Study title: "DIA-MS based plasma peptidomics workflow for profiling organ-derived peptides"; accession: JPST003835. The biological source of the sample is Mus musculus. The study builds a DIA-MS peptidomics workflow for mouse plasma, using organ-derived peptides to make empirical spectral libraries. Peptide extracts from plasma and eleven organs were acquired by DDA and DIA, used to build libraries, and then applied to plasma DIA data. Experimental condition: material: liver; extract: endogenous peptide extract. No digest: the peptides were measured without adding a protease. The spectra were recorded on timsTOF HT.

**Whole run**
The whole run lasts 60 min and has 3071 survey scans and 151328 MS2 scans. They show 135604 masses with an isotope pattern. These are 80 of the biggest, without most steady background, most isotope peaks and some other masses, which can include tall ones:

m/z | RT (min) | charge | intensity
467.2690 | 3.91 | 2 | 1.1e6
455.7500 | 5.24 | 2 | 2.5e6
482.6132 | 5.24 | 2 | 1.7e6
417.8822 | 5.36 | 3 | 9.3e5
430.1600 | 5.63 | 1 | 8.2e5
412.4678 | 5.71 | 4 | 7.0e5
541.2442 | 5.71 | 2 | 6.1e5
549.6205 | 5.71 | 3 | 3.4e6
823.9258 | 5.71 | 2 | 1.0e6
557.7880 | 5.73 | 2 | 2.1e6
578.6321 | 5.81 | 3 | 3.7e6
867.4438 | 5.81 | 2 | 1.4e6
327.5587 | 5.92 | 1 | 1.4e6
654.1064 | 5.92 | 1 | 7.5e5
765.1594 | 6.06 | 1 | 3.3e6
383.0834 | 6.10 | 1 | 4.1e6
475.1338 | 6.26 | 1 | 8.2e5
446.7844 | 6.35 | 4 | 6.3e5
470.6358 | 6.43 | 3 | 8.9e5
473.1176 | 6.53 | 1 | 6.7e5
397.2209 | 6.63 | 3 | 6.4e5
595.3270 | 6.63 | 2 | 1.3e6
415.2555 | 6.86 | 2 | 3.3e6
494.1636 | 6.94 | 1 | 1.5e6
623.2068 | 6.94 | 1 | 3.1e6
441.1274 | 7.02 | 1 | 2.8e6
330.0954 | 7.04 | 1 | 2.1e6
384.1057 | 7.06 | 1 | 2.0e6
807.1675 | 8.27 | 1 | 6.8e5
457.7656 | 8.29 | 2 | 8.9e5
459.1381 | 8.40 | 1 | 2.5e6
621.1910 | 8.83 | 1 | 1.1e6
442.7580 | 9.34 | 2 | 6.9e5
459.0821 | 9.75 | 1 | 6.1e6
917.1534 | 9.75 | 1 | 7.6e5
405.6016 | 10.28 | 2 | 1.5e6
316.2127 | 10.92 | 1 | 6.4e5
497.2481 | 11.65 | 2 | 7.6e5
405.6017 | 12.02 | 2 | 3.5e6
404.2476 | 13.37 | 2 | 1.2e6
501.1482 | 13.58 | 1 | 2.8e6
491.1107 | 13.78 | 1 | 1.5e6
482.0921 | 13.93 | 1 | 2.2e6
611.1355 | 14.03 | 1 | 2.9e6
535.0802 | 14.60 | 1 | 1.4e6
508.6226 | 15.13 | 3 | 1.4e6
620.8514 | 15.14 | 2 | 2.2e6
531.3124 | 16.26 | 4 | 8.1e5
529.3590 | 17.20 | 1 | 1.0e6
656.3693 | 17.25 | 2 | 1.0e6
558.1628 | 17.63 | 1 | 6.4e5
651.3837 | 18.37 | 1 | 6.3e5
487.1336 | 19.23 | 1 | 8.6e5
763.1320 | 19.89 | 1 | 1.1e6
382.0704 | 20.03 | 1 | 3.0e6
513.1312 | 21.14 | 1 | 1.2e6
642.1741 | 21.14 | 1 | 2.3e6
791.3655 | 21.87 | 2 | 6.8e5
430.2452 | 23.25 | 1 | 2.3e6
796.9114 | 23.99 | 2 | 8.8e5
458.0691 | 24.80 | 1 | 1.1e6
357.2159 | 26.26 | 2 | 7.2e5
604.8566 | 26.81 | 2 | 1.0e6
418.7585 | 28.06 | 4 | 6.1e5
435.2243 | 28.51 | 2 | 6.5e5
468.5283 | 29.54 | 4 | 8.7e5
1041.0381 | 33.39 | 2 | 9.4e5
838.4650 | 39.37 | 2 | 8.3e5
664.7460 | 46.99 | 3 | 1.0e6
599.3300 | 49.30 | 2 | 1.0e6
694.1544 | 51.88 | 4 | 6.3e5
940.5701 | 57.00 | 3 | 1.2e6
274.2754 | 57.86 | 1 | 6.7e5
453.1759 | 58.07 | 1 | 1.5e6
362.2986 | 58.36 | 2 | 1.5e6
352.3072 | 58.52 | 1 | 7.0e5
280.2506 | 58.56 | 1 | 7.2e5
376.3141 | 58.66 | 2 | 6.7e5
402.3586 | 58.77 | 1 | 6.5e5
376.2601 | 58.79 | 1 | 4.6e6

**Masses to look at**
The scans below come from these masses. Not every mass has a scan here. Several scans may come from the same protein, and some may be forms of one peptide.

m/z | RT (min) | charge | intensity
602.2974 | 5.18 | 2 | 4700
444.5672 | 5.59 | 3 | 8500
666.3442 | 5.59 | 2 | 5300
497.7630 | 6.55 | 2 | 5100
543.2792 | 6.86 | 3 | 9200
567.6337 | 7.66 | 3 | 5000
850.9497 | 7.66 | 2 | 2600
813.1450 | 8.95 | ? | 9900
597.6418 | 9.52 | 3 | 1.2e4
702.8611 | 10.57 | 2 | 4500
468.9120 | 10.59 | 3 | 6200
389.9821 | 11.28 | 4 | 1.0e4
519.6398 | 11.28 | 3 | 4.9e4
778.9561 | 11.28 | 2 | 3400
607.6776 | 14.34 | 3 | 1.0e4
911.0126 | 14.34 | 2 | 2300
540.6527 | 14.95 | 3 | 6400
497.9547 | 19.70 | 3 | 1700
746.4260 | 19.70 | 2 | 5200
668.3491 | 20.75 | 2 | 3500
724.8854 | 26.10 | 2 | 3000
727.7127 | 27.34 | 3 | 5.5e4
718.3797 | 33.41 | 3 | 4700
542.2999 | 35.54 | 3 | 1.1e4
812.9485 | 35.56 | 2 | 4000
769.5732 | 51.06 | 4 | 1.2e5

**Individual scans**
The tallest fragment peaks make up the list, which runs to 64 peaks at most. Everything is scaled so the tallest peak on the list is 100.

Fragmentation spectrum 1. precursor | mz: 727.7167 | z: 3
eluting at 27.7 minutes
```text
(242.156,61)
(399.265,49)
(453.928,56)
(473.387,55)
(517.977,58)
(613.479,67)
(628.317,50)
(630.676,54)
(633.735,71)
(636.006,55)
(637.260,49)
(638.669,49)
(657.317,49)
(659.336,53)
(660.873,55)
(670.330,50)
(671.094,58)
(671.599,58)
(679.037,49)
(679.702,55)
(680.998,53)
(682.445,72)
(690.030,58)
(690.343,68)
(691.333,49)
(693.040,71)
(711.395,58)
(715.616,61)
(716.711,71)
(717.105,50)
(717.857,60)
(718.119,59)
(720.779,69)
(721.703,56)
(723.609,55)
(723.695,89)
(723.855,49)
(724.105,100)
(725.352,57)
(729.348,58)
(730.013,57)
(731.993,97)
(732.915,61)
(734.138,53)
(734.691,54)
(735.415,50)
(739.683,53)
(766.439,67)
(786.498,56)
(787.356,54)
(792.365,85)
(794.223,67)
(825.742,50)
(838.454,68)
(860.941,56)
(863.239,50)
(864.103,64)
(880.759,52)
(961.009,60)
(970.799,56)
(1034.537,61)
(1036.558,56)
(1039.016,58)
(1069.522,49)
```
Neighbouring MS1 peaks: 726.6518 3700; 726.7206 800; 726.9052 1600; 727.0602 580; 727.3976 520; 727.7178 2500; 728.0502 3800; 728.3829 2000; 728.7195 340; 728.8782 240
Likeliest peptide: not identified

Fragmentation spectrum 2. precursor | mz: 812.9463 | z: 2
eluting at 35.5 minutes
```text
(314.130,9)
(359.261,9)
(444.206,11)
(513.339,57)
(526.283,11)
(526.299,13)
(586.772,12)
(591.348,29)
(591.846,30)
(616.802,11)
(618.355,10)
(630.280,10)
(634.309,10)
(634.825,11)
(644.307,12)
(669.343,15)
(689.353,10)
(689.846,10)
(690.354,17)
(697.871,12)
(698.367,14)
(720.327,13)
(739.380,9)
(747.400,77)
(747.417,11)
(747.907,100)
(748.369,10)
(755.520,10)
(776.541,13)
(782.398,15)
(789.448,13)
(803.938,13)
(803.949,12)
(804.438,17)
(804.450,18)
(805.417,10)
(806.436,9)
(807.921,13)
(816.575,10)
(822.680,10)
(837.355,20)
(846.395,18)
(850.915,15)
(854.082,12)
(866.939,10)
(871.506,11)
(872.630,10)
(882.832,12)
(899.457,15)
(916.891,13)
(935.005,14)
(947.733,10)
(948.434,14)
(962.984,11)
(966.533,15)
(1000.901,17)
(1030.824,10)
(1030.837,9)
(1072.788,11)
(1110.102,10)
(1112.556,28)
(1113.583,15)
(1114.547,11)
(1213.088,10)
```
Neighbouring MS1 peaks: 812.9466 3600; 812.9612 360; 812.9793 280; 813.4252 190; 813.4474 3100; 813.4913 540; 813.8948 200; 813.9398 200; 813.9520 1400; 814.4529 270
Likeliest peptide: NTLDPRGLMNPGKVL
How sure: 0.90
Protein: Probable D-lactate dehydrogenase, mitochondrial (Ldhd, Q7TNG8)
Fragment ions: 359.261 is y3; 513.339 is y5; 871.506 is y8; 591.348 is y11^2+; 444.206 is b4; 1112.556 is b10; 697.871 is b13^2+; 747.400 is b14^2+; 747.417 is y14-NH3^2+; 689.353 is b13-NH3^2+; 803.938 is p-H2O^2+; 804.438 is p-NH3^2+; 591.846 is y11^2+ isotope; 698.367 is b13^2+ isotope; 747.907 is b14^2+ isotope

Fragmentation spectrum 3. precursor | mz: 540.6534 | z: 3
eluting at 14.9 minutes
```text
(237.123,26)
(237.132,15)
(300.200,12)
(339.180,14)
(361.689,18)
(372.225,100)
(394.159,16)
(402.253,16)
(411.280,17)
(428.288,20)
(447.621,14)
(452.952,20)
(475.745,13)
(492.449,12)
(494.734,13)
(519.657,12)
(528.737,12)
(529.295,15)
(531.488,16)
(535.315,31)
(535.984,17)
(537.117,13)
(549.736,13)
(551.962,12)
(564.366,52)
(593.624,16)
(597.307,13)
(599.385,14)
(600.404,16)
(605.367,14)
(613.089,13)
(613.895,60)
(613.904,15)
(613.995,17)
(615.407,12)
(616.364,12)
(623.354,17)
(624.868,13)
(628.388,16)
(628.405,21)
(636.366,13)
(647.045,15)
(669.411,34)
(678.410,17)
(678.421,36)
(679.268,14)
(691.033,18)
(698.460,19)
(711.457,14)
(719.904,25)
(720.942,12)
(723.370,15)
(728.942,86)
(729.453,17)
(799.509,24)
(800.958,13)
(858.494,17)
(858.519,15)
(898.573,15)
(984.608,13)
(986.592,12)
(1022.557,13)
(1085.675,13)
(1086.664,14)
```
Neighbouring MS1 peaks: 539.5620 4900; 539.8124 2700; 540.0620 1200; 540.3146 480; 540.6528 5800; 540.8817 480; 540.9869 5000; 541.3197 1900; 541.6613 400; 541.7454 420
Likeliest peptide: YTEVKTVTVKVPQK
How sure: 0.99
Protein: Aldehyde dehydrogenase, mitochondrial (Aldh2, P47738)
Fragment ions: 372.225 is y3; 599.385 is y5; 300.200 is y5^2+; 698.460 is y6; 799.509 is y7; 898.573 is y8; 564.366 is y10^2+; 613.895 is y11^2+; 678.421 is y12^2+; 728.942 is y13^2+; 394.159 is b3; 361.689 is b6^2+; 624.868 is b11^2+; 669.411 is y12-H2O^2+; 237.123 is a2; 428.288 is VKTV internal

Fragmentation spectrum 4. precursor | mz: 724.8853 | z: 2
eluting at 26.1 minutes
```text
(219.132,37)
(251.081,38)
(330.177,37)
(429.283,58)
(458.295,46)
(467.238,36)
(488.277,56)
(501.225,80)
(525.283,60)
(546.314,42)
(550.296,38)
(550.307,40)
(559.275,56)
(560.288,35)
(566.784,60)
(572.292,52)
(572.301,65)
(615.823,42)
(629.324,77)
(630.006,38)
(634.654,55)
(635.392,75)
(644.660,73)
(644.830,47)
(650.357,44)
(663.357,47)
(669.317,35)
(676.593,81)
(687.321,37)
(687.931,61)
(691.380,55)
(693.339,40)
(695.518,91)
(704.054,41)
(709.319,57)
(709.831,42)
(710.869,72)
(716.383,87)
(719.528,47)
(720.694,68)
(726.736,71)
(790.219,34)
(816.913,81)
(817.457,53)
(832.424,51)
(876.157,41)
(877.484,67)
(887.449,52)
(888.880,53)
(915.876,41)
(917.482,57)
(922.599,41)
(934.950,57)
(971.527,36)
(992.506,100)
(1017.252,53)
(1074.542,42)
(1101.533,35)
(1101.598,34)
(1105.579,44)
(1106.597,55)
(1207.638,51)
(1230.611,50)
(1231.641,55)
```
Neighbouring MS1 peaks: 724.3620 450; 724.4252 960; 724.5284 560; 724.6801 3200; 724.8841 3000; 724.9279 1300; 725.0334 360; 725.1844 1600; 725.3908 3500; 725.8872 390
Likeliest peptide: LETLDNGKPYVIS
How sure: 0.90
Protein: Aldehyde dehydrogenase, mitochondrial (Aldh2, P47738)
Fragment ions: 219.132 is y2; 877.484 is y8; 992.506 is y9; 1105.579 is y10; 572.292 is b5; 615.823 is b11^2+; 669.317 is b6-NH3; 663.357 is b12-H2O^2+; 716.383 is p-NH3^2+

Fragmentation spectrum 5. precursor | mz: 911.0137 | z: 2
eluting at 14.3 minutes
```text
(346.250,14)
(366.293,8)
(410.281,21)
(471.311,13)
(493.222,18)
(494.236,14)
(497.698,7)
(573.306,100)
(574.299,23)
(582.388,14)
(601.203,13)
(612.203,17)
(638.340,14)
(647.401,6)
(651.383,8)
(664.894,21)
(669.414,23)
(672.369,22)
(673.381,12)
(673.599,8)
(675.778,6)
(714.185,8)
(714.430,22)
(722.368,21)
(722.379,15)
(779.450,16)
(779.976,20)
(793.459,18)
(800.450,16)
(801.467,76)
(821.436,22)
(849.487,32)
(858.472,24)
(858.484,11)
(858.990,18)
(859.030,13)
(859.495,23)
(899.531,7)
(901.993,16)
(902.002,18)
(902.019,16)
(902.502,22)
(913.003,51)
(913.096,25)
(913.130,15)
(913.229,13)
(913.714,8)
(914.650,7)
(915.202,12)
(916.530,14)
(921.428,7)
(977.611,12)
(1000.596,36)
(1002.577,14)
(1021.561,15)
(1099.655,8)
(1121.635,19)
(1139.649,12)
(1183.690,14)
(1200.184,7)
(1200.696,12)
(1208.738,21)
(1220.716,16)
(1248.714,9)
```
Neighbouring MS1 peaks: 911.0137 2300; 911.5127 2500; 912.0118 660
Against scan 3, the neutral mass is about 201.07 Da heavier. Moved by the same mass: that scan's y3 to 573.306 (y5 here), y5 to 800.450 (y7 here), y6 to 899.531 (y8 here), y7 to 1000.596 (y9 here), y8 to 1099.655 (y10 here).
Likeliest peptide: YTEVKTVTVKVPQKNS
How sure: 0.99
Protein: Aldehyde dehydrogenase, mitochondrial (Aldh2, P47738)
Fragment ions: 573.306 is y5; 672.369 is y6; 800.450 is y7; 899.531 is y8; 1000.596 is y9; 1099.655 is y10; 1200.696 is y11; 664.894 is y12^2+; 714.430 is y13^2+; 493.222 is b4; 722.368 is b6; 821.436 is b7; 1021.561 is b9; 1248.714 is b11; 673.381 is b12^2+; 801.467 is b14^2+; 858.484 is b15^2+; 1183.690 is y11-NH3; 849.487 is b15-H2O^2+; 1220.716 is a11; 902.002 is p-H2O^2+; 902.502 is p-NH3^2+; 858.990 is b15^2+ isotope; 859.495 is b15^2+ 2nd isotope

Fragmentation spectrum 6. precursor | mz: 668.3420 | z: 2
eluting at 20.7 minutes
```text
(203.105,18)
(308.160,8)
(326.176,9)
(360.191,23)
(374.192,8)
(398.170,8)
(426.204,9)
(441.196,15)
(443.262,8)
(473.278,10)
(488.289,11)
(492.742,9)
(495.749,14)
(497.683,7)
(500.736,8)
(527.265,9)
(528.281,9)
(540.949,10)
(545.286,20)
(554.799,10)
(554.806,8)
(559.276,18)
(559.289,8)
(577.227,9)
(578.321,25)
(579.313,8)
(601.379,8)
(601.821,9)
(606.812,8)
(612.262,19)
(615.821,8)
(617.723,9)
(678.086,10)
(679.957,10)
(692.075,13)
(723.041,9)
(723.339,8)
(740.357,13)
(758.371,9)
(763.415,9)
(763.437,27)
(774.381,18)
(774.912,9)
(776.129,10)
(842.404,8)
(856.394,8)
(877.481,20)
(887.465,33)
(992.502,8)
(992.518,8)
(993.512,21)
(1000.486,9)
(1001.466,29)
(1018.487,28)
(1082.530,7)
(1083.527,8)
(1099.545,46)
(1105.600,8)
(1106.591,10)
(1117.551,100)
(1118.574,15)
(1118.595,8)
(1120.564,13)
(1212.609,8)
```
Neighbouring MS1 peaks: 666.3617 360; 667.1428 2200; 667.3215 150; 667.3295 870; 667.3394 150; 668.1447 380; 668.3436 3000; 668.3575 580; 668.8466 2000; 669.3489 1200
Against scan 4, this peptide measures about 113.09 Da lighter. The peaks in common include scan 4's y8, y9 and y10. Moved by the same mass, divided by the ion's charge: scan 4's b11^2+ to 559.276 (b10^2+ here).
Likeliest peptide: ETLDNGKPYVIS
How sure: 0.99
Protein: Aldehyde dehydrogenase, mitochondrial (Aldh2, P47738)
Fragment ions: 578.321 is y5; 763.437 is y7; 877.481 is y8; 992.502 is y9; 1105.600 is y10; 758.371 is b7; 1018.487 is b9; 1117.551 is b10; 559.276 is b10^2+; 615.821 is b11^2+; 326.176 is b3-H2O; 441.196 is b4-H2O; 612.262 is b6-H2O; 740.357 is b7-H2O; 1000.486 is b9-H2O; 1001.466 is b9-NH3; 500.736 is b9-H2O^2+; 1099.545 is b10-H2O; 1212.609 is b11-H2O; 606.812 is b11-H2O^2+; 203.105 is a2; 360.191 is PYV internal; 473.278 is PYVI internal; 488.289 is KPYV internal

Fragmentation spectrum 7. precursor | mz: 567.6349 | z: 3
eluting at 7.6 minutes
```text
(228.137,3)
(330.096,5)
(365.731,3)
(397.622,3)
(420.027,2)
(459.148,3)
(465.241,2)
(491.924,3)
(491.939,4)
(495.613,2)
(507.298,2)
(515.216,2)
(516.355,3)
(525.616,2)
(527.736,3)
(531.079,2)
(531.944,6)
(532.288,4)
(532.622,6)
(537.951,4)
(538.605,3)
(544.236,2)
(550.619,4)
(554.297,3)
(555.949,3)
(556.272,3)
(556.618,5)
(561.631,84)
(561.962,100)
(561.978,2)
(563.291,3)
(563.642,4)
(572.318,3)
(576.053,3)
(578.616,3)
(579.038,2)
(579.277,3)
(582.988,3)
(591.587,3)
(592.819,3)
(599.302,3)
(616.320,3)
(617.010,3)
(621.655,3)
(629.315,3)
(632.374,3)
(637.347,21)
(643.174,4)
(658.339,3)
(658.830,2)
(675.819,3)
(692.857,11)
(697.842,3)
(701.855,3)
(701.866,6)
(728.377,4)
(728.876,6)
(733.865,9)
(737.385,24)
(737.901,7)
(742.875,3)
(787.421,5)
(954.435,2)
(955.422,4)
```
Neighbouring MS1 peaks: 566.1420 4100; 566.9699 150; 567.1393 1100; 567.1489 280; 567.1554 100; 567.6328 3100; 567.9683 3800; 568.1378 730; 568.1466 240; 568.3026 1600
Likeliest peptide: QVAEGNKEDVDKAVKA
How sure: 0.90
Protein: Aldehyde dehydrogenase, mitochondrial (Aldh2, P47738)
Fragment ions: 516.355 is y5; 365.731 is y7^2+; 637.347 is y12^2+; 701.866 is y13^2+; 737.385 is y14^2+; 491.924 is y14^3+; 228.137 is b2; 692.857 is y13-H2O^2+; 728.377 is y14-H2O^2+; 728.876 is y14-NH3^2+; 954.435 is b9-NH3; 733.865 is b14-NH3^2+; 561.631 is p-H2O^3+; 561.962 is p-NH3^3+

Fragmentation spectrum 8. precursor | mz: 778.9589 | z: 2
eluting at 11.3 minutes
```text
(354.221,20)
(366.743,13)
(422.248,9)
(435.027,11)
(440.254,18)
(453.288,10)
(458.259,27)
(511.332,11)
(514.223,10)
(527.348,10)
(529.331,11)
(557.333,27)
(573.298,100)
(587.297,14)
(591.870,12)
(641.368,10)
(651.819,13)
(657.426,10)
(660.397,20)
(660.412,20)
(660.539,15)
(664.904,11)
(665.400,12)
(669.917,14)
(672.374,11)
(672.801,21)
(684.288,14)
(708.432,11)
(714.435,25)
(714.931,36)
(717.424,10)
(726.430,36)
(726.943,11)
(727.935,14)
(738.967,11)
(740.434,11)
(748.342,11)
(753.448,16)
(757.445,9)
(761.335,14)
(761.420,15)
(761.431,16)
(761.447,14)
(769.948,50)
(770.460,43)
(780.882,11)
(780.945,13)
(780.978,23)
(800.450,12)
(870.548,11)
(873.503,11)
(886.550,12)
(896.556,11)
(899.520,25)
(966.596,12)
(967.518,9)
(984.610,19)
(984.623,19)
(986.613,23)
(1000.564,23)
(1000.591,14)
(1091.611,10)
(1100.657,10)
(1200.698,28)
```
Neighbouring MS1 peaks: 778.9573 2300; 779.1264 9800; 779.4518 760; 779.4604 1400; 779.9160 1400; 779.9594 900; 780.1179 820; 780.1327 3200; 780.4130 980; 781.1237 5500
Compared with scan 5, this peptide measures about 264.11 Da lighter. Shared peaks include scan 5's y5, y6, y7, y8, y9, y11, y12^2+ and y13^2+. Shifted by that mass, divided by the ion's charge: scan 5's b6 to 458.259 (b4 here), b7 to 557.333 (b5 here), b9 to 757.445 (b7 here), b11 to 984.610 (b9 here), b15^2+ to 726.430 (b13^2+ here).
Likeliest peptide: EVKTVTVKVPQKNS
How sure: 0.99
Protein: Aldehyde dehydrogenase, mitochondrial (Aldh2, P47738)
Fragment ions: 573.298 is y5; 672.374 is y6; 800.450 is y7; 899.520 is y8; 1000.591 is y9; 1200.698 is y11; 664.904 is y12^2+; 714.435 is y13^2+; 458.259 is b4; 557.333 is b5; 757.445 is b7; 984.610 is b9; 726.430 is b13^2+; 440.254 is b4-H2O; 966.596 is b9-H2O; 660.412 is b12-H2O^2+; 717.424 is b13-H2O^2+; 529.331 is a5; 769.948 is p-H2O^2+; 665.400 is y12^2+ isotope; 714.931 is y13^2+ isotope

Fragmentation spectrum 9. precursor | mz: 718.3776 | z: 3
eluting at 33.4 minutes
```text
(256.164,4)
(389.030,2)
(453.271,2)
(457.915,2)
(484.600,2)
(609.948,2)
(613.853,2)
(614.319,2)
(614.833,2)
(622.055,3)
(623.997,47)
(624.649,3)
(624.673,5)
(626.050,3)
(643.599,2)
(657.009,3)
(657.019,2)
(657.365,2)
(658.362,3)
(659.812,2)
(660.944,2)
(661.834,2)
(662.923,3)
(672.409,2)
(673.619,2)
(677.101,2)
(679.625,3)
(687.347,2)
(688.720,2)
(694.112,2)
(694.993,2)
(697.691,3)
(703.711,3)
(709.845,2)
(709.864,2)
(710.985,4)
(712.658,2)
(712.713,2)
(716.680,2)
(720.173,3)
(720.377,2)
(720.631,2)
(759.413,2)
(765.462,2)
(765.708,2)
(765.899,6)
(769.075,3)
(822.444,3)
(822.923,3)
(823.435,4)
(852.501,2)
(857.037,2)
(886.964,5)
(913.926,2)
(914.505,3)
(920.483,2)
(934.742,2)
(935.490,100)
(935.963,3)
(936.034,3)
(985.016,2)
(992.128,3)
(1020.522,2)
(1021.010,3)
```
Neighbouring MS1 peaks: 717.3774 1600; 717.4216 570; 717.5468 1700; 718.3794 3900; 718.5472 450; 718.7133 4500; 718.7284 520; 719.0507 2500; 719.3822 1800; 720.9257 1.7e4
Likeliest peptide: (ac)-AAVPELLEQQEEDRSKLR
How sure: 0.90
Protein: Sorting nexin-5 (Snx5, Q9D8U8)
Fragment ions: 765.899 is y12^2+; 822.444 is y13^2+; 886.964 is y14^2+; 935.490 is y15^2+; 623.997 is y15^3+; 985.016 is y16^2+; 657.019 is y16^3+; 256.164 is a3; 712.713 is p-NH3^3+; 453.271 is PELL internal

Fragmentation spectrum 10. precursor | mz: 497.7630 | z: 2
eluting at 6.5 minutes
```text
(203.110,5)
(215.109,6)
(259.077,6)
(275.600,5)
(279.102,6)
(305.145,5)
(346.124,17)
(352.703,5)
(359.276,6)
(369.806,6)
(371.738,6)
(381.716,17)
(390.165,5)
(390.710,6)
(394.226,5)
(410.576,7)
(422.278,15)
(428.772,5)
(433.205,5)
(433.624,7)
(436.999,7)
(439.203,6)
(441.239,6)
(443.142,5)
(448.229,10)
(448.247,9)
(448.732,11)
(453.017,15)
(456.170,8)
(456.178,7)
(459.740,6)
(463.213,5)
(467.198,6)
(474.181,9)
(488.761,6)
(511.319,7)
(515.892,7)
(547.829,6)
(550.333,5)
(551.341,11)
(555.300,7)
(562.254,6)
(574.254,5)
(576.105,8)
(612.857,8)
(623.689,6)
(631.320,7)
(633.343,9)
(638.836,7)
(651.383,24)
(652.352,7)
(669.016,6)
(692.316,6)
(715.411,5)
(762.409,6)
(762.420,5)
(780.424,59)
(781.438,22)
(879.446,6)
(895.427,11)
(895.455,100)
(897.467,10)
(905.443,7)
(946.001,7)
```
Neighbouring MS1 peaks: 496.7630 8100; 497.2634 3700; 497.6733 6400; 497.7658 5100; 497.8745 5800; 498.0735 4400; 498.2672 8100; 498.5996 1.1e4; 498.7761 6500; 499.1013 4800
Likeliest peptide: VDETQFKK
How sure: 0.99
Protein: Aldehyde dehydrogenase, mitochondrial (Aldh2, P47738)
Fragment ions: 422.278 is y3; 550.333 is y4; 651.383 is y5; 780.424 is y6; 390.710 is y6^2+; 895.455 is y7; 448.229 is y7^2+; 762.420 is y6-H2O; 381.716 is y6-H2O^2+; 488.761 is p-H2O^2+; 346.124 is DET internal; 474.181 is DETQ internal; 448.732 is y7^2+ isotope

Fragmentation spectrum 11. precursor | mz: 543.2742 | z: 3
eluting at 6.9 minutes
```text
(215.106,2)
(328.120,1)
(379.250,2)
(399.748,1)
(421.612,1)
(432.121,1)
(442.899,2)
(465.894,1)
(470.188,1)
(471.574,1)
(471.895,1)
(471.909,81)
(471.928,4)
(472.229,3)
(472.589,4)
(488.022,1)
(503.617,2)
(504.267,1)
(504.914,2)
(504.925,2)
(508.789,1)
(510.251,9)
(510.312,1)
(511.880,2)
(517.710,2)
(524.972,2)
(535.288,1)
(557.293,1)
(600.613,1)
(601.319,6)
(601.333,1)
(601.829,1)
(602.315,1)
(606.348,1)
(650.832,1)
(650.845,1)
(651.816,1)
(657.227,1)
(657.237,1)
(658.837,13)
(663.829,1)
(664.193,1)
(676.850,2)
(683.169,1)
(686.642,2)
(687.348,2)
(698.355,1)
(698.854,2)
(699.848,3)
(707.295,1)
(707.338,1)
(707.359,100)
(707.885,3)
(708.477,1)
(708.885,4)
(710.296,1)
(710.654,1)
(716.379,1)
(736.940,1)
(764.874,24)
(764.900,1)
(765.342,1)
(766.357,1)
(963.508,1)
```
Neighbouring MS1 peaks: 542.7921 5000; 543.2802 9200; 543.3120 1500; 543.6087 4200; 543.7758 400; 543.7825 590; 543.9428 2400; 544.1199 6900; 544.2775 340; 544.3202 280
Likeliest peptide: VDPDDAEEQRRVKA
How sure: 0.90
Protein: Probable D-lactate dehydrogenase, mitochondrial (Ldhd, Q7TNG8)
Fragment ions: 379.250 is y6^2+; 601.319 is y10^2+; 658.837 is y11^2+; 707.359 is y12^2+; 471.909 is y12^3+; 764.874 is y13^2+; 510.251 is y13^3+; 215.106 is b2; 535.288 is y9-NH3^2+; 698.355 is y12-H2O^2+; 698.854 is y12-NH3^2+; 657.237 is PDDAEE internal

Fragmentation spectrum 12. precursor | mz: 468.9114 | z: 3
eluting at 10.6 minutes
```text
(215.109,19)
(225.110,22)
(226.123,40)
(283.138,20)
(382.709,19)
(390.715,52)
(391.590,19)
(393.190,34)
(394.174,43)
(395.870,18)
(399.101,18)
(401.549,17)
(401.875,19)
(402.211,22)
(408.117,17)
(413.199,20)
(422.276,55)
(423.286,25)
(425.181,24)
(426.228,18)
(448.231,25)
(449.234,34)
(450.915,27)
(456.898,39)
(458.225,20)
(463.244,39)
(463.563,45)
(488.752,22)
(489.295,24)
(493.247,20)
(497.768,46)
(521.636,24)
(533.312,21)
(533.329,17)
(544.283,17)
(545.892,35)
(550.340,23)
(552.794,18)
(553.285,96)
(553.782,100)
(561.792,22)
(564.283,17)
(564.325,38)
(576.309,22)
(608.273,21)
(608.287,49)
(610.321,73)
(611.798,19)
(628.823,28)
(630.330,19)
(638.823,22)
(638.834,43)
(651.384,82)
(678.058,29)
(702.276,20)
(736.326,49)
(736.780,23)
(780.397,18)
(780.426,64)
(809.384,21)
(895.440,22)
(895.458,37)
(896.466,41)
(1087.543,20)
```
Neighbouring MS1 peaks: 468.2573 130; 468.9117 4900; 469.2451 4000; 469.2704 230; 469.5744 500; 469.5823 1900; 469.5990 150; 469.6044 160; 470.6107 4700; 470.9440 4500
Compared with scan 10, this peptide measures about 410.20 Da heavier. The peaks in common include that scan's y3, y4, y5, y6, y6^2+, y7 and y7^2+.
Likeliest peptide: QGPQVDETQFKK
How sure: 0.99
Protein: Aldehyde dehydrogenase, mitochondrial (Aldh2, P47738)
Fragment ions: 422.276 is y3; 550.340 is y4; 651.384 is y5; 780.426 is y6; 390.715 is y6^2+; 895.458 is y7; 448.231 is y7^2+; 497.768 is y8^2+; 561.792 is y9^2+; 610.321 is y10^2+; 638.834 is y11^2+; 283.138 is b3; 533.312 is y4-NH3; 488.752 is y8-H2O^2+; 552.794 is y9-H2O^2+; 553.285 is y9-NH3^2+; 393.190 is b4-H2O; 394.174 is b4-NH3; 493.247 is b5-NH3; 608.273 is b6-NH3; 736.326 is b7-H2O; 553.782 is y9-NH3^2+ isotope; 896.466 is y7 isotope

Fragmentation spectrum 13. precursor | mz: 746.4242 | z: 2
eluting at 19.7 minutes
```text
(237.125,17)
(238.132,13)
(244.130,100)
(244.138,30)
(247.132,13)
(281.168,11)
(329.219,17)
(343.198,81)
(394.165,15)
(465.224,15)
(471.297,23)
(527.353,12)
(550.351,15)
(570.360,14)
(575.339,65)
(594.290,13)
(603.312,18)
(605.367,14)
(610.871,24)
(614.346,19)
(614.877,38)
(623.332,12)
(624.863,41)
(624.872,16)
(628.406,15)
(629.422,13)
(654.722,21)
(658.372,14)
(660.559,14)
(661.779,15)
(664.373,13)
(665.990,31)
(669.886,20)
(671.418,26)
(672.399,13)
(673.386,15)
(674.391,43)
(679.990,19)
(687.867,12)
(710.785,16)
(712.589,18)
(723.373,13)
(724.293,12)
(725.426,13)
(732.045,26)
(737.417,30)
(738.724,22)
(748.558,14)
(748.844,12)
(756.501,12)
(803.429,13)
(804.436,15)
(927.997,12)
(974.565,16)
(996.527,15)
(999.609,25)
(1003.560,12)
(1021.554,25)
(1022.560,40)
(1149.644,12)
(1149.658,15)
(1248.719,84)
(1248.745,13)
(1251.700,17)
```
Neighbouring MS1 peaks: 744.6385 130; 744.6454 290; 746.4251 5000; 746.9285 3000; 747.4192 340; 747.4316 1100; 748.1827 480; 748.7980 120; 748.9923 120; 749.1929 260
Compared with scan 3, this peptide measures about 128.10 Da lighter. Shared peaks include scan 3's b3 and b11^2+. Shifted by that mass: that scan's y6 to 570.360 (y5 here), y7 to 671.418 (y6 here).
Likeliest peptide: YTEVKTVTVKVPQ
How sure: 0.99
Protein: Aldehyde dehydrogenase, mitochondrial (Aldh2, P47738)
Fragment ions: 244.130 is y2; 343.198 is y3; 471.297 is y4; 570.360 is y5; 671.418 is y6; 999.609 is y9; 394.165 is b3; 1021.554 is b9; 1149.658 is b10; 575.339 is b10^2+; 1248.719 is b11; 624.863 is b11^2+; 673.386 is b12^2+; 605.367 is y11-H2O^2+; 603.312 is b5-H2O; 803.429 is b7-H2O; 1003.560 is b9-H2O; 664.373 is b12-H2O^2+; 237.125 is a2; 737.417 is p-H2O^2+; 329.219 is VKT internal

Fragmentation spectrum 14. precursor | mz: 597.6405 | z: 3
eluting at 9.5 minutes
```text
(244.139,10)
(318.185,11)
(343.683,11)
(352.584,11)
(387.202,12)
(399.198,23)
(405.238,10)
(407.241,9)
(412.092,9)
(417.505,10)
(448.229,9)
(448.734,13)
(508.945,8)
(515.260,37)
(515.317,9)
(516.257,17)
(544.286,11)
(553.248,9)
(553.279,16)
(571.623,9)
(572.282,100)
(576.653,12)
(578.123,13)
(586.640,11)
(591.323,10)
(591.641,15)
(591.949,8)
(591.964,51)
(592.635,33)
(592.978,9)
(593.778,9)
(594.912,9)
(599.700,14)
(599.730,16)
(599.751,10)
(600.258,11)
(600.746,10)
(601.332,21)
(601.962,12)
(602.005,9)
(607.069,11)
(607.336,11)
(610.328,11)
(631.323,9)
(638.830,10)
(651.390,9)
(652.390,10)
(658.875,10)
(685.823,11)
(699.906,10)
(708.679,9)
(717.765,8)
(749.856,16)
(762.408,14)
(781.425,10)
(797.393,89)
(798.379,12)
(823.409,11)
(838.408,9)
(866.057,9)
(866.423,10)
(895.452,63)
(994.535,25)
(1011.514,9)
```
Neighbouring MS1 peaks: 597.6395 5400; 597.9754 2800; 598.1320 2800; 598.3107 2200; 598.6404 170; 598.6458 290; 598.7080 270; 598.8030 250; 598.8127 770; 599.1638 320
Relative to scan 12, this peptide measures about 386.19 Da heavier. Shared peaks include scan 12's y5, y7, y7^2+, y10^2+ and y11^2+.
Likeliest peptide: RTEQGPQVDETQFKK
How sure: 0.90
Protein: Aldehyde dehydrogenase, mitochondrial (Aldh2, P47738)
Fragment ions: 651.390 is y5; 895.452 is y7; 448.229 is y7^2+; 994.535 is y8; 610.328 is y10^2+; 638.830 is y11^2+; 387.202 is b3; 515.260 is b4; 572.282 is b5; 797.393 is b7; 399.198 is b7^2+; 448.734 is b8^2+; 762.408 is y6-H2O; 553.279 is y9-NH3^2+; 749.856 is b13-H2O^2+; 544.286 is a5; 591.641 is p-H2O^3+; 591.964 is p-NH3^3+

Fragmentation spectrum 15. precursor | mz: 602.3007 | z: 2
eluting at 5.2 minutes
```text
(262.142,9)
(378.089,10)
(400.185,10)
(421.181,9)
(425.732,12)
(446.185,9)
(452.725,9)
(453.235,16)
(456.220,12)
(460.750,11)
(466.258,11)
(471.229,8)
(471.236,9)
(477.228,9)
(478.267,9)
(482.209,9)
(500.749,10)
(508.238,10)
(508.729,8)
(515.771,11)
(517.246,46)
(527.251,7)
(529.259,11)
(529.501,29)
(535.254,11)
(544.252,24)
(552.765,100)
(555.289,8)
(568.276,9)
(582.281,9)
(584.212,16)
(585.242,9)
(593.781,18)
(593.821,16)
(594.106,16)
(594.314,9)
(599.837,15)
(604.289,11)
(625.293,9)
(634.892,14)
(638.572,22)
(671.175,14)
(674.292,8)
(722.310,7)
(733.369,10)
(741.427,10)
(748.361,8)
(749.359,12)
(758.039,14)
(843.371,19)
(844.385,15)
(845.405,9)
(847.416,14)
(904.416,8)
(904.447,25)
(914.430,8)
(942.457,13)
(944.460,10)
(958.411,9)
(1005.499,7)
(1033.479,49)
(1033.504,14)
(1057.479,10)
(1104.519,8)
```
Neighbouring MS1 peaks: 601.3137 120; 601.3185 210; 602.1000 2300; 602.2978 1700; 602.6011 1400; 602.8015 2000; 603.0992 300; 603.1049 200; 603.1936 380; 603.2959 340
Likeliest peptide: VAEGNKEDVDK
How sure: 0.99
Protein: Aldehyde dehydrogenase, mitochondrial (Aldh2, P47738)
Fragment ions: 262.142 is y2; 733.369 is y6; 847.416 is y7; 904.447 is y8; 452.725 is y8^2+; 1033.479 is y9; 517.246 is y9^2+; 1104.519 is y10; 552.765 is y10^2+; 843.371 is b8; 942.457 is b9; 1057.479 is b10; 508.238 is y9-H2O^2+; 508.729 is y9-NH3^2+; 544.252 is y10-NH3^2+; 582.281 is b6-NH3; 593.781 is p-NH3^2+

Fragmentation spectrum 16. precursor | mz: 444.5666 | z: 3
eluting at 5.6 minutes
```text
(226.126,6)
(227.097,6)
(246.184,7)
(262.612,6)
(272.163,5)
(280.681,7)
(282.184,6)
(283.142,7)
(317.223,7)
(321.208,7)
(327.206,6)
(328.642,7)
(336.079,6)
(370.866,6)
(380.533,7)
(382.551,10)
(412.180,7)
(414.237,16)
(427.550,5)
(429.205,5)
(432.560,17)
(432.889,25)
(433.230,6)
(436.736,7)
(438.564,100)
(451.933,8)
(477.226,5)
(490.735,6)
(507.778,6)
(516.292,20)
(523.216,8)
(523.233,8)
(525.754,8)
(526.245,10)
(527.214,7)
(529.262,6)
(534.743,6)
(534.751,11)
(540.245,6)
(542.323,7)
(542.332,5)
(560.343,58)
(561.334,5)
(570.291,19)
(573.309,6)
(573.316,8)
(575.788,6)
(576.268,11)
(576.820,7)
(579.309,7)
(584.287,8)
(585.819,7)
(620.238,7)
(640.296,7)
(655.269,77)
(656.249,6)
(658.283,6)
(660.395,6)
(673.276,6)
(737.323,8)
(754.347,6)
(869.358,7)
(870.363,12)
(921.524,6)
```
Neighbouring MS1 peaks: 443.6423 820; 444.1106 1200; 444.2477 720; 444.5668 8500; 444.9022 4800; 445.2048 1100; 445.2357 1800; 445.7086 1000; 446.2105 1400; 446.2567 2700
Likeliest peptide: EGNKEDVDKAVK
How sure: 0.99
Protein: Aldehyde dehydrogenase, mitochondrial (Aldh2, P47738)
Fragment ions: 246.184 is y2; 317.223 is y3; 560.343 is y5; 516.292 is y9^2+; 573.309 is y10^2+; 429.205 is b4; 673.276 is b6; 542.332 is y5-H2O; 272.163 is y5-NH3^2+; 321.208 is y6-H2O^2+; 507.778 is y9-NH3^2+; 412.180 is b4-NH3; 540.245 is b5-H2O; 655.269 is b6-H2O; 656.249 is b6-NH3; 754.347 is b7-H2O; 869.358 is b8-H2O; 870.363 is b8-NH3; 534.751 is b10-H2O^2+; 584.287 is b11-H2O^2+; 438.564 is p-H2O^3+; 414.237 is VDKA internal

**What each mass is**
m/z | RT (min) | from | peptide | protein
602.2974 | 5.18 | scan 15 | VAEGNKEDVDK | Aldh2
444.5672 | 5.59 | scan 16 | EGNKEDVDKAVK | Aldh2
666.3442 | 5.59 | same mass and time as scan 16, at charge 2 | EGNKEDVDKAVK | Aldh2
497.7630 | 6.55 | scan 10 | VDETQFKK | Aldh2
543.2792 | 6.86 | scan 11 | VDPDDAEEQRRVKA | Ldhd
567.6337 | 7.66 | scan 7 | QVAEGNKEDVDKAVKA | Aldh2
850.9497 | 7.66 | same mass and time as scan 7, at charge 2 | QVAEGNKEDVDKAVKA | Aldh2
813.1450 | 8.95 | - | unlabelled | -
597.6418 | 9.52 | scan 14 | RTEQGPQVDETQFKK | Aldh2
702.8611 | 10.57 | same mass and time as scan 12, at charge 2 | QGPQVDETQFKK | Aldh2
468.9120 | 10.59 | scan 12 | QGPQVDETQFKK | Aldh2
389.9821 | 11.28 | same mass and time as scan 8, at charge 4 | EVKTVTVKVPQKNS | Aldh2
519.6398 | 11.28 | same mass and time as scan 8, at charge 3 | EVKTVTVKVPQKNS | Aldh2
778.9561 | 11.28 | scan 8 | EVKTVTVKVPQKNS | Aldh2
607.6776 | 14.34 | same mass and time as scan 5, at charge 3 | YTEVKTVTVKVPQKNS | Aldh2
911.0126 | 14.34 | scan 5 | YTEVKTVTVKVPQKNS | Aldh2
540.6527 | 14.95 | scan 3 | YTEVKTVTVKVPQK | Aldh2
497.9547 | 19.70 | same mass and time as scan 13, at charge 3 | YTEVKTVTVKVPQ | Aldh2
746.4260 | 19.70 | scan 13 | YTEVKTVTVKVPQ | Aldh2
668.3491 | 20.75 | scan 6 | ETLDNGKPYVIS | Aldh2
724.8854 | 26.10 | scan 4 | LETLDNGKPYVIS | Aldh2
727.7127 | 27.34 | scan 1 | unlabelled | -
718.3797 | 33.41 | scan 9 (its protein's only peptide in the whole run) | (ac)-AAVPELLEQQEEDRSKLR | Snx5 (rests on one peptide)
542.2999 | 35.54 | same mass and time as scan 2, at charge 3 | NTLDPRGLMNPGKVL | Ldhd
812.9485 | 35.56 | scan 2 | NTLDPRGLMNPGKVL | Ldhd
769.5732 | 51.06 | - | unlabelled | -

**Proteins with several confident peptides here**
- Scans 2 and 11: 2 peptides of Probable D-lactate dehydrogenase, mitochondrial (Ldhd, Q7TNG8). These scans cover residues 410-423 and 470-484 of its 484 residues.
- Scans 3, 4, 5, 6, 7, 8, 10, 12, 13, 14, 15 and 16: 12 peptides of Aldehyde dehydrogenase, mitochondrial (Aldh2, P47738). These scans cover residues 69-84, 124-136, 357-371 and 504-519 of its 519 residues.